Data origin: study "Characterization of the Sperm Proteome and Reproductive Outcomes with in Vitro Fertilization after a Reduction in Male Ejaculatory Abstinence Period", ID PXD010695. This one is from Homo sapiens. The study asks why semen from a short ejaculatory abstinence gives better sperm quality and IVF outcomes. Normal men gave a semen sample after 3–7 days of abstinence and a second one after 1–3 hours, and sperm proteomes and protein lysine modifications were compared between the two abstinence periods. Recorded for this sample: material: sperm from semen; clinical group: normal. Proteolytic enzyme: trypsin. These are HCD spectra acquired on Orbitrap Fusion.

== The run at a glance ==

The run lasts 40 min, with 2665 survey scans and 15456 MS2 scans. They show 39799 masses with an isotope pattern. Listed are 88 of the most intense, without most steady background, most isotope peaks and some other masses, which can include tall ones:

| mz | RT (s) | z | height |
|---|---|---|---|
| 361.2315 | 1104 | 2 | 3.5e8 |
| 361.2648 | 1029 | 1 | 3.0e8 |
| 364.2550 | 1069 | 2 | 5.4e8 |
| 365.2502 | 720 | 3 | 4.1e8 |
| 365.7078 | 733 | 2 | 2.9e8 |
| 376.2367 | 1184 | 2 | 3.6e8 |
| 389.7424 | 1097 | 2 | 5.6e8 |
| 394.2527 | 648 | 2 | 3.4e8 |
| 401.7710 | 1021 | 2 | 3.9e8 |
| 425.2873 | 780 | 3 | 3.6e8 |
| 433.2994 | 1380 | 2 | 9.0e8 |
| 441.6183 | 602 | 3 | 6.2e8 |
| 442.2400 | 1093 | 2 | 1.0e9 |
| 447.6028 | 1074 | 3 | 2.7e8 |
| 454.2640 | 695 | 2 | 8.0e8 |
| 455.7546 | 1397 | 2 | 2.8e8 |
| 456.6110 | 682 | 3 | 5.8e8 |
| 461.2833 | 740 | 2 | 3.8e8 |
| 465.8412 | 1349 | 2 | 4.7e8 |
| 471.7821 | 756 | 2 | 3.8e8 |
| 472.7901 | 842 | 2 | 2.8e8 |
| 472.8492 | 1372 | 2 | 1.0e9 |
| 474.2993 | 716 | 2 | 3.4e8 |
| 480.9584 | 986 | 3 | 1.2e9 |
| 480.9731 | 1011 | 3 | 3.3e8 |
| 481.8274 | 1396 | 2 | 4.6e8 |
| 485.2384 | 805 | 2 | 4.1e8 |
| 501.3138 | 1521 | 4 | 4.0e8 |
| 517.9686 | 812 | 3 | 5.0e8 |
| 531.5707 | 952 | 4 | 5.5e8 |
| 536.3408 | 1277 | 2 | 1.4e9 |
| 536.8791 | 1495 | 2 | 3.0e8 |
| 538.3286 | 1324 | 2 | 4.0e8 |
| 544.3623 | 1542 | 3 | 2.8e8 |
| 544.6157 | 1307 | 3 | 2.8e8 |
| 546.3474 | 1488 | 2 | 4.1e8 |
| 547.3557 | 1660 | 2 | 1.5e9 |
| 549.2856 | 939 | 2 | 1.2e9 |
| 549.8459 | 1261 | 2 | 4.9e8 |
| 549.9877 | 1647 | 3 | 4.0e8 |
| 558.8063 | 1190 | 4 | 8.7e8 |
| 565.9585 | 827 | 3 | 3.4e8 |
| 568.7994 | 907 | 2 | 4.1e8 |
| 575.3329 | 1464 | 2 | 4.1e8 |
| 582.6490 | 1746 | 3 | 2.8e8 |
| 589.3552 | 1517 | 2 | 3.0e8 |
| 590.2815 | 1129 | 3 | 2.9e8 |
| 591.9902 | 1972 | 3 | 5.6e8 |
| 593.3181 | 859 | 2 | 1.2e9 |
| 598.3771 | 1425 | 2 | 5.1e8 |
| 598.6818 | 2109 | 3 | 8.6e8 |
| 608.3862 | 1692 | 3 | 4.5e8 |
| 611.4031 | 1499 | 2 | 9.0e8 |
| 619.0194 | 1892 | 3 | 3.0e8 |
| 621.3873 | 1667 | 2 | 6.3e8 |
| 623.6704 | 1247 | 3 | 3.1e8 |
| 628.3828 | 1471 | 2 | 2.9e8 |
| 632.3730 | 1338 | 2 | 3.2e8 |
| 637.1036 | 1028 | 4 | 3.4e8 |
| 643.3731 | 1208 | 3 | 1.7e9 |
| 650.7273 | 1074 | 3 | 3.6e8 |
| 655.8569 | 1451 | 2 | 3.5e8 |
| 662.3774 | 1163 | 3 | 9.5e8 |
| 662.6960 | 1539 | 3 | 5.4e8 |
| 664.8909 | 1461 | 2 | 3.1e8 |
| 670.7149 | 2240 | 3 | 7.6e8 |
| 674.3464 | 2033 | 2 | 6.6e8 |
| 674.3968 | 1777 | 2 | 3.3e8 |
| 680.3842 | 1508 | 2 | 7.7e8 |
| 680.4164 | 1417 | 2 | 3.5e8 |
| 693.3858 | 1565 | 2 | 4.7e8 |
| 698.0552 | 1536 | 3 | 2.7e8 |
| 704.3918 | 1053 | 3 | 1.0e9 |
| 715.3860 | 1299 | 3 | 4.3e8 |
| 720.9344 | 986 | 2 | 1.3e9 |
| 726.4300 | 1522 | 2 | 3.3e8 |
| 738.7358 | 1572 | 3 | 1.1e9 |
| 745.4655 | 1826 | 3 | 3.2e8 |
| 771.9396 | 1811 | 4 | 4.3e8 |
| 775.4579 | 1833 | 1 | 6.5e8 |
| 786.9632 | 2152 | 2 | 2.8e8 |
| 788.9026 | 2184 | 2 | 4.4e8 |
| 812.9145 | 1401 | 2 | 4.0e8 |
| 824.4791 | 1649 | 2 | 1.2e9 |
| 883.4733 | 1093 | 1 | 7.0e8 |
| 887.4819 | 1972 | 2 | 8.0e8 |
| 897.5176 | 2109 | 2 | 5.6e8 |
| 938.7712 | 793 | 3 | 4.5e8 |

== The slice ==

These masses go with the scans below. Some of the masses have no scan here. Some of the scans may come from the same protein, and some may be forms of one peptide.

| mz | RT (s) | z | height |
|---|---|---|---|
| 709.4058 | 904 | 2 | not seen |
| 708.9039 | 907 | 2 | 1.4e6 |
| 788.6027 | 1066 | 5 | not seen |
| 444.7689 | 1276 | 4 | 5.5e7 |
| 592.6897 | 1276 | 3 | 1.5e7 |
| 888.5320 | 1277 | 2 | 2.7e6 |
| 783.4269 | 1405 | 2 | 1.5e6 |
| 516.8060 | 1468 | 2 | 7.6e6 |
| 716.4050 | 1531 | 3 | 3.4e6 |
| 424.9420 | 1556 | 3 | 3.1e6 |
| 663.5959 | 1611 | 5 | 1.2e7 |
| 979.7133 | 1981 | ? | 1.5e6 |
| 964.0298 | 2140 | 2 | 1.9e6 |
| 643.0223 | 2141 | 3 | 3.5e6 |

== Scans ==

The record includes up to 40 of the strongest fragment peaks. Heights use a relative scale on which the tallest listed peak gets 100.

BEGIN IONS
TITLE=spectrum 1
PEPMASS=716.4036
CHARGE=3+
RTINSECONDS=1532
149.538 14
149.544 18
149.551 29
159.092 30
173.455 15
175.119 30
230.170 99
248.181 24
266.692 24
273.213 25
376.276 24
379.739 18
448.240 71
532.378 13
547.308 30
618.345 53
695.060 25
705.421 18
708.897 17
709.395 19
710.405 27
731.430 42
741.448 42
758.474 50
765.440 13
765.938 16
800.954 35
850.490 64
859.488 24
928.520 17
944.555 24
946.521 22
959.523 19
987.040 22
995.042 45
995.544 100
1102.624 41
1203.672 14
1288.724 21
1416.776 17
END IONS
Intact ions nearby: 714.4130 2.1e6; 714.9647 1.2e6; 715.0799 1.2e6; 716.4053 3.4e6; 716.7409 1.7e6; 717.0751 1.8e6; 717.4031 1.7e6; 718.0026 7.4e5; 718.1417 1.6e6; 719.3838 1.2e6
Possible sequences:
#1 [TMT6plex]-W[Dioxidation]VAIQSVSAWPEK[TMT6plex]R - 90%
Peak annotations:
| m/z | ion |
|---|---|
| 175.12 | y1 |
| 532.38 | y2 |
| 266.69 | y2 2+ |
| 758.47 | y4 |
| 379.74 | y4 2+ |
| 944.56 | y5 |
| 1102.62 | y7 |
| 1288.72 | y9 |
| 1416.78 | y10 |
| 708.90 | y10 2+ |
| 765.44 | y11 2+ |
| 800.95 | y12 2+ |
| 850.49 | y13 2+ |
| 448.24 | b1 |
| 547.31 | b2 |
| 618.35 | b3 |
| 731.43 | b4 |
| 859.49 | b5 |
| 946.52 | b6 |
| 987.04 | b13 2+ |
| 741.45 | y4-NH3 |
| 710.41 | prec-H2O 3+ |
| 159.09 | immonium W |
| 230.17 | intact tag |
| 709.40 | y10 2+ iso1 |
| 765.94 | y11 2+ iso1 |

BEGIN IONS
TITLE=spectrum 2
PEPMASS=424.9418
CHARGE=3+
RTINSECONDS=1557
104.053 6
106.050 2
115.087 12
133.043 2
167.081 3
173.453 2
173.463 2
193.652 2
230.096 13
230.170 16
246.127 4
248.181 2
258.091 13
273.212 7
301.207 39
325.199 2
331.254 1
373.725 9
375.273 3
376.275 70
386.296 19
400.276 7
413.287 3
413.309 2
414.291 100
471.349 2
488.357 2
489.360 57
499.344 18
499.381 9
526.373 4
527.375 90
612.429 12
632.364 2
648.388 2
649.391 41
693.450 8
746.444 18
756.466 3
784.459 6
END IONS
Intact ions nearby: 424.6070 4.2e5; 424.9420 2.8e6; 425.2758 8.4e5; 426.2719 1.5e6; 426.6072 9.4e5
Possible sequences:
#1 [TMT6plex]-AILPC[Carbamidomethyl]IK[TMT6plex] - 50%
#2 [TMT6plex]-AIIPC[Carbamidomethyl]IK[TMT6plex] - 50%
The I/L forms fit the peaks equally well.
Peak annotations under the best match:
| m/z | ion |
|---|---|
| 376.28 | y1 |
| 489.36 | y2 |
| 649.39 | y3 |
| 325.20 | y3 2+ |
| 746.44 | y4 |
| 373.73 | y4 2+ |
| 301.21 | b1 |
| 414.29 | b2 |
| 527.38 | b3 |
| 784.46 | b5 |
| 471.35 | y2-H2O |
| 632.36 | y3-NH3 |
| 273.21 | a1 |
| 386.30 | a2 |
| 499.38 | a3 |
| 756.47 | a5 |
| 230.10 | internal-PC[Carbamidomethyl]-CO |
| 258.09 | internal-PC[Carbamidomethyl] |
| 133.04 | immonium C(cam) |
| 230.17 | intact tag |

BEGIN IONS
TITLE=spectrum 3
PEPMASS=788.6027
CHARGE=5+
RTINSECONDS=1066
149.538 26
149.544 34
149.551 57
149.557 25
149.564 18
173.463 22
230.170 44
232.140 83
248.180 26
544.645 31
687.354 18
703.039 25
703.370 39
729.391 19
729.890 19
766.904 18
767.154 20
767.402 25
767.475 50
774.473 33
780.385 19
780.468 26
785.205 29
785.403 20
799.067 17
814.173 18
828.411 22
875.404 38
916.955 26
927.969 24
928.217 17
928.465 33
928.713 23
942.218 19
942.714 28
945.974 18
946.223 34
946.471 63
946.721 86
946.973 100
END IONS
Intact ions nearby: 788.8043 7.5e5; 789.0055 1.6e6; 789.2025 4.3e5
Possible sequences:
#1 [TMT6plex]-VDQDK[TMT6plex]DK[TMT6plex]DC[Carbamidomethyl]SLDC[Carbamidomethyl]AGSPQK[TMT6plex]PLC[Carbamidomethyl]ASDGR - 90%
Peak annotations:
| m/z | ion |
|---|---|
| 232.14 | y2 |
| 875.40 | y8 |
| 729.39 | y11 2+ |
| 916.96 | y15 2+ |
| 687.35 | b4 |
| 544.65 | b8 3+ |
| 703.04 | b12 3+ |
| 799.07 | b15 3+ |
| 785.21 | prec-NH3 5+ |
| 230.17 | intact tag |
| 703.37 | b12 3+ iso1 |
| 729.89 | y11 2+ iso1 |
| 785.40 | prec-NH3 5+ iso1 |

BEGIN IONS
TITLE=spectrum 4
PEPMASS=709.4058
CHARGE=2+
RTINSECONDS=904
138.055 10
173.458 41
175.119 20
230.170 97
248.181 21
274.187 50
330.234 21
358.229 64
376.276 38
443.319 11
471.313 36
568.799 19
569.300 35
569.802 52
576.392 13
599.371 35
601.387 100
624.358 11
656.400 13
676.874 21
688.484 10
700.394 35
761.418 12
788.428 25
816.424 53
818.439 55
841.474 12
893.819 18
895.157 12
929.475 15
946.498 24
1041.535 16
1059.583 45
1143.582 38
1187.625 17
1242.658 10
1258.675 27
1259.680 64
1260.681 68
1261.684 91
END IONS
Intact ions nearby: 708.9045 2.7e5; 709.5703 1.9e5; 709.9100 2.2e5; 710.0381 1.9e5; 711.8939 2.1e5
Possible sequences:
#1 [TMT6plex]-QLQGC[Carbamidomethyl]PGAK[TMT6plex] picked at isotope +1 - 99%
Peak annotations:
| m/z | ion |
|---|---|
| 376.28 | y1 |
| 601.39 | y4 |
| 761.42 | y5 |
| 818.44 | y6 |
| 946.50 | y7 |
| 1059.58 | y8 |
| 358.23 | b1 |
| 471.31 | b2 |
| 599.37 | b3 |
| 816.42 | b5 |
| 1041.54 | b8 |
| 929.48 | y7-NH3 |
| 330.23 | a1 |
| 443.32 | a2 |
| 788.43 | a5 |
| 700.39 | prec-NH3 2+ |
| 230.17 | intact tag |

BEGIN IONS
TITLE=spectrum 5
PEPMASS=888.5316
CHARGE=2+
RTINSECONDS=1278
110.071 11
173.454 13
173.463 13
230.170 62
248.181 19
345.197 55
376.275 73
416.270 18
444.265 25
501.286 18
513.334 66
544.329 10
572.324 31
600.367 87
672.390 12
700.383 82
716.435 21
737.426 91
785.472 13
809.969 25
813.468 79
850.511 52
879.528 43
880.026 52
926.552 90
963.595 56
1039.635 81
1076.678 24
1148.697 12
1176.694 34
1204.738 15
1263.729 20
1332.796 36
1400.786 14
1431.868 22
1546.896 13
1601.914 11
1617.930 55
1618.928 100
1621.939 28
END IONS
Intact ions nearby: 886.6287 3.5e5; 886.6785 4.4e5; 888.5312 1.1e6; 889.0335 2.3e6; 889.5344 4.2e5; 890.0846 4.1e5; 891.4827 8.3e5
Possible sequences:
#1 [TMT6plex]-DVGAQILLHSHK[TMT6plex] - 99%
Peak annotations:
| m/z | ion |
|---|---|
| 376.28 | y1 |
| 513.33 | y2 |
| 600.37 | y3 |
| 737.43 | y4 |
| 850.51 | y5 |
| 963.60 | y6 |
| 1076.68 | y7 |
| 1204.74 | y8 |
| 1332.80 | y10 |
| 1431.87 | y11 |
| 716.44 | y11 2+ |
| 345.20 | b1 |
| 444.27 | b2 |
| 501.29 | b3 |
| 572.32 | b4 |
| 700.38 | b5 |
| 813.47 | b6 |
| 926.55 | b7 |
| 1039.64 | b8 |
| 1176.69 | b9 |
| 1263.73 | b10 |
| 1400.79 | b11 |
| 416.27 | a2 |
| 544.33 | a4 |
| 672.39 | a5 |
| 785.47 | a6 |
| 1148.70 | a9 |
| 879.53 | prec-H2O 2+ |
| 880.03 | prec-NH3 2+ |
| 110.07 | immonium H |
| 230.17 | intact tag |

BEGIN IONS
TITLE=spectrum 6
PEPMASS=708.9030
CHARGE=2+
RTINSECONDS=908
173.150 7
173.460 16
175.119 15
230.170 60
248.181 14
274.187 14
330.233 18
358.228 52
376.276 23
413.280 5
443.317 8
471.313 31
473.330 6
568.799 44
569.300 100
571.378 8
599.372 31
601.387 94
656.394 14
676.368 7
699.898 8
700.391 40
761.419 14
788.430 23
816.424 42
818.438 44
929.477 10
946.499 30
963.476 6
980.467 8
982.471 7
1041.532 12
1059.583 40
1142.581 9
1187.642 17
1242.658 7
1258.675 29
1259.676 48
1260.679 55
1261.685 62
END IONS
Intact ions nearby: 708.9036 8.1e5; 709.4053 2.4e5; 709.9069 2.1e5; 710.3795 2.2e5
Possible sequences:
#1 [TMT6plex]-QLQGC[Carbamidomethyl]PGAK[TMT6plex] - 99%
Peak annotations:
| m/z | ion |
|---|---|
| 376.28 | y1 |
| 601.39 | y4 |
| 761.42 | y5 |
| 818.44 | y6 |
| 946.50 | y7 |
| 1059.58 | y8 |
| 358.23 | b1 |
| 471.31 | b2 |
| 599.37 | b3 |
| 656.39 | b4 |
| 816.42 | b5 |
| 1041.53 | b8 |
| 929.48 | y7-NH3 |
| 330.23 | a1 |
| 443.32 | a2 |
| 571.38 | a3 |
| 788.43 | a5 |
| 699.90 | prec-H2O 2+ |
| 700.39 | prec-NH3 2+ |
| 230.17 | intact tag |

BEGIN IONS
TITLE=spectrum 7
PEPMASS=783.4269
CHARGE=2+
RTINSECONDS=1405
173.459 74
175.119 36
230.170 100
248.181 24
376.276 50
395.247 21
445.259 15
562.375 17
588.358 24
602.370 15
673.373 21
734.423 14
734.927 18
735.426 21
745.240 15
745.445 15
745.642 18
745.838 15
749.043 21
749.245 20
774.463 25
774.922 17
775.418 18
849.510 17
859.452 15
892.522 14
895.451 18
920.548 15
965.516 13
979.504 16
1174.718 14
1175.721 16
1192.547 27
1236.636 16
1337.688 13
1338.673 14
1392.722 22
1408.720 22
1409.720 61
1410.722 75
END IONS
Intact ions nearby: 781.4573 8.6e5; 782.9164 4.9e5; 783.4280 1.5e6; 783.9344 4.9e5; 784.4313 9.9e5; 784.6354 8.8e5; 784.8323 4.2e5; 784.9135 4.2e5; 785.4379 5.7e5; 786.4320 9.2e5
Possible sequences:
#1 [TMT6plex]-TGSIFLAQTQDR - 90%
Peak annotations:
| m/z | ion |
|---|---|
| 175.12 | y1 |
| 588.36 | b4 |
| 735.43 | b5 |
| 774.92 | prec-NH3 2+ |
| 230.17 | intact tag |
| 775.42 | prec-NH3 2+ iso1 |

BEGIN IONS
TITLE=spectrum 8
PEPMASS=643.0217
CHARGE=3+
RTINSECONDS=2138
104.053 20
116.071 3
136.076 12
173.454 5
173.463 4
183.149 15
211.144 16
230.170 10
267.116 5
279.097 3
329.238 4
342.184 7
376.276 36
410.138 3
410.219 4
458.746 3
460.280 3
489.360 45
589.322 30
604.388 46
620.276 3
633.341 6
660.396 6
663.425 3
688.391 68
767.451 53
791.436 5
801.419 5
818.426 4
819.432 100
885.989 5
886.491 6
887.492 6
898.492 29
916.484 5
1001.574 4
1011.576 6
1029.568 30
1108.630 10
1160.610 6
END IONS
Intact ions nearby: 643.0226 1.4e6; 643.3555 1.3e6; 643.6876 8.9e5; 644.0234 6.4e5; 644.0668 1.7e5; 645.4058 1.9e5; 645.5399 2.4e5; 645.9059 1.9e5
Possible sequences:
#1 [TMT6plex]-VMEVMPLMYDLK[TMT6plex] - 99%
Peak annotations:
| m/z | ion |
|---|---|
| 376.28 | y1 |
| 489.36 | y2 |
| 604.39 | y3 |
| 767.45 | y4 |
| 898.49 | y5 |
| 1011.58 | y6 |
| 1108.63 | y7 |
| 329.24 | b1 |
| 460.28 | b2 |
| 589.32 | b3 |
| 688.39 | b4 |
| 819.43 | b5 |
| 916.48 | b6 |
| 1029.57 | b7 |
| 1160.61 | b8 |
| 801.42 | b5-H2O |
| 660.40 | a4 |
| 791.44 | a5 |
| 1001.57 | a7 |
| 183.15 | internal-PL-CO |
| 211.14 | internal-PL |
| 279.10 | internal-YD |
| 342.18 | internal-MPL |
| 410.14 | internal-MYD |
| 620.28 | internal-PLMYD |
| 104.05 | immonium M |
| 136.08 | immonium Y |
| 230.17 | intact tag |

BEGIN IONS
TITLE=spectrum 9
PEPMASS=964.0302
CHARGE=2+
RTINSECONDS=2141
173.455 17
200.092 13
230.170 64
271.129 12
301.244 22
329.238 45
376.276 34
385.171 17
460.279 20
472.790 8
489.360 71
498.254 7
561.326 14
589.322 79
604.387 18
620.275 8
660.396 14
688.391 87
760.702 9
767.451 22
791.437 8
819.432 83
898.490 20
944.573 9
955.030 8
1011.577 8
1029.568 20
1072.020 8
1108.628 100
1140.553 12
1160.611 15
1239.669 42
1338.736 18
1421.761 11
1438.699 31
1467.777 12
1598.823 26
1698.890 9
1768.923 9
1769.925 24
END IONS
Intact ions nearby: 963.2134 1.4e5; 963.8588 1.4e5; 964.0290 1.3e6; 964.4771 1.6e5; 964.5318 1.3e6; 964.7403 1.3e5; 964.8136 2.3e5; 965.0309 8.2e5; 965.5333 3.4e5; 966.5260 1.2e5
The same neutral mass as scan 8, in a different charge state and at about the same time. The peaks in common include scan 8's b8, y1, y2, y3, y4, y5, y6 and y7.
Possible sequences:
#1 [TMT6plex]-VMEVMPLMYDLK[TMT6plex] - 99%
Peak annotations:
| m/z | ion |
|---|---|
| 376.28 | y1 |
| 489.36 | y2 |
| 604.39 | y3 |
| 767.45 | y4 |
| 898.49 | y5 |
| 1011.58 | y6 |
| 1108.63 | y7 |
| 1239.67 | y8 |
| 1338.74 | y9 |
| 1467.78 | y10 |
| 1598.82 | y11 |
| 329.24 | b1 |
| 460.28 | b2 |
| 589.32 | b3 |
| 688.39 | b4 |
| 819.43 | b5 |
| 1029.57 | b7 |
| 1160.61 | b8 |
| 1438.70 | b10 |
| 301.24 | a1 |
| 561.33 | a3 |
| 660.40 | a4 |
| 791.44 | a5 |
| 955.03 | prec-H2O 2+ |
| 620.28 | internal-PLMYD |
| 230.17 | intact tag |

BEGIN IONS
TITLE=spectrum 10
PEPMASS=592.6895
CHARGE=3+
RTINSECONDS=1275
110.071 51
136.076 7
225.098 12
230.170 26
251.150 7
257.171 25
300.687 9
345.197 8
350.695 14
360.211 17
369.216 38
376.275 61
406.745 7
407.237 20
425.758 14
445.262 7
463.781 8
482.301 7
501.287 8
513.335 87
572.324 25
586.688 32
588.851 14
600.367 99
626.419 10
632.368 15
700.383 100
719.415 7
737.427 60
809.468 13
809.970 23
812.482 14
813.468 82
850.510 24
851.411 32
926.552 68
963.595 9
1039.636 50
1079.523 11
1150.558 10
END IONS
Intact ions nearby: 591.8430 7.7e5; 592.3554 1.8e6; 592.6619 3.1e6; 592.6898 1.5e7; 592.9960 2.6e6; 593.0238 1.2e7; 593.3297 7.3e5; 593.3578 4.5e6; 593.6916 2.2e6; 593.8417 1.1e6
The same neutral mass as scan 5, at another charge and at about the same time. Recurring here: that scan's b7, b8, y1, y2, y3, y4, y5 and y6.
Possible sequences:
#1 [TMT6plex]-DVGAQILLHSHK[TMT6plex] - 99%
Peak annotations:
| m/z | ion |
|---|---|
| 376.28 | y1 |
| 513.34 | y2 |
| 257.17 | y2 2+ |
| 600.37 | y3 |
| 300.69 | y3 2+ |
| 737.43 | y4 |
| 369.22 | y4 2+ |
| 850.51 | y5 |
| 425.76 | y5 2+ |
| 963.60 | y6 |
| 482.30 | y6 2+ |
| 345.20 | b1 |
| 501.29 | b3 |
| 572.32 | b4 |
| 700.38 | b5 |
| 813.47 | b6 |
| 926.55 | b7 |
| 1039.64 | b8 |
| 588.85 | b9 2+ |
| 632.37 | b10 2+ |
| 719.42 | y4-H2O |
| 360.21 | y4-H2O 2+ |
| 586.69 | prec-H2O 3+ |
| 225.10 | internal-HS |
| 251.15 | internal-LH |
| 110.07 | immonium H |
| 230.17 | intact tag |

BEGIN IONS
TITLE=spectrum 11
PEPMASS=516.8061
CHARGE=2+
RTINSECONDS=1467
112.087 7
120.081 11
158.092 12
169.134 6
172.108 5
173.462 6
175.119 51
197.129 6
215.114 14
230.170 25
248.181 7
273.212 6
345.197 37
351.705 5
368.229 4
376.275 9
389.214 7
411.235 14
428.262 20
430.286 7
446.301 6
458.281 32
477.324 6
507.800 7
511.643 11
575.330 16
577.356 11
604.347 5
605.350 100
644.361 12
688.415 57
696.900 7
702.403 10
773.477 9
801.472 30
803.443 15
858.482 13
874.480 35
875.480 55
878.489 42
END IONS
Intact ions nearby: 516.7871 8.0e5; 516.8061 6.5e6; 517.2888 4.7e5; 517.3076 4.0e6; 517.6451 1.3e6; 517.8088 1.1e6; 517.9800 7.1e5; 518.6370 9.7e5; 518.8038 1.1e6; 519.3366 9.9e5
Possible sequences:
#1 [TMT6plex]-DLFPVGR - 99%
Peak annotations:
| m/z | ion |
|---|---|
| 175.12 | y1 |
| 428.26 | y4 |
| 575.33 | y5 |
| 688.42 | y6 |
| 345.20 | b1 |
| 458.28 | b2 |
| 605.35 | b3 |
| 702.40 | b4 |
| 801.47 | b5 |
| 158.09 | y1-NH3 |
| 215.11 | y2-NH3 |
| 411.24 | y4-NH3 |
| 430.29 | a2 |
| 577.36 | a3 |
| 773.48 | a5 |
| 507.80 | prec-H2O 2+ |
| 169.13 | internal-PV-CO |
| 197.13 | internal-PV |
| 112.09 | immonium R-NH3 |
| 120.08 | immonium F |
| 230.17 | intact tag |

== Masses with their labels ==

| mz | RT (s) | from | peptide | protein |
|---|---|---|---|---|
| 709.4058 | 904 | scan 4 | [TMT6plex]-QLQGC[Carbamidomethyl]PGAK[TMT6plex] picked at isotope +1 | SMOC2 |
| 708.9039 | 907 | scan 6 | [TMT6plex]-QLQGC[Carbamidomethyl]PGAK[TMT6plex] | SMOC2 |
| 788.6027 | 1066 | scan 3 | [TMT6plex]-VDQDK[TMT6plex]DK[TMT6plex]DC[Carbamidomethyl]SLDC[Carbamidomethyl]AGSPQK[TMT6plex]PLC[Carbamidomethyl]ASDGR | SMOC2 |
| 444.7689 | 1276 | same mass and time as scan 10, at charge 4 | [TMT6plex]-DVGAQILLHSHK[TMT6plex] | CNDP2 |
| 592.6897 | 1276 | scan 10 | [TMT6plex]-DVGAQILLHSHK[TMT6plex] | CNDP2 |
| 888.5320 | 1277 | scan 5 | [TMT6plex]-DVGAQILLHSHK[TMT6plex] | CNDP2 |
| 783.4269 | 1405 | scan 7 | [TMT6plex]-TGSIFLAQTQDR | PDPR |
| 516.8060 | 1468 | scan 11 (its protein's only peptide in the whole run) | [TMT6plex]-DLFPVGR | CRYZL1 (rests on one peptide) |
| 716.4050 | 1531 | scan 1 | [TMT6plex]-W[Dioxidation]VAIQSVSAWPEK[TMT6plex]R | CNDP2 |
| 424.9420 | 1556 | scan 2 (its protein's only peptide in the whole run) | [TMT6plex]-AILPC[Carbamidomethyl]IK[TMT6plex] (I or L uncertain) | EIF4A2 (or a close relative) (rests on one peptide) |
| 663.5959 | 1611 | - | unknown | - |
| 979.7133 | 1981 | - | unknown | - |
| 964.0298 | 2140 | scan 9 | [TMT6plex]-VMEVMPLMYDLK[TMT6plex] | PDPR |
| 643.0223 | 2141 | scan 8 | [TMT6plex]-VMEVMPLMYDLK[TMT6plex] | PDPR |

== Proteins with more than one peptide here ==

- Scans 1, 5 and 10: 2 peptides of Cytosolic non-specific dipeptidase (CNDP2, Q96KP4). These scans cover residues 25-38 and 290-301 of its 475 residues.
- Scans 3, 4 and 6: 2 peptides of SPARC-related modular calcium-binding protein 2 (SMOC2, Q9H3U7). These scans cover residues 32-58 and 300-308 of its 446 residues.
- Scans 7, 8 and 9: 2 peptides of Pyruvate dehydrogenase phosphatase regulatory subunit, mitochondrial (PDPR, Q8NCN5). These scans cover residues 125-136 and 434-445 of its 879 residues.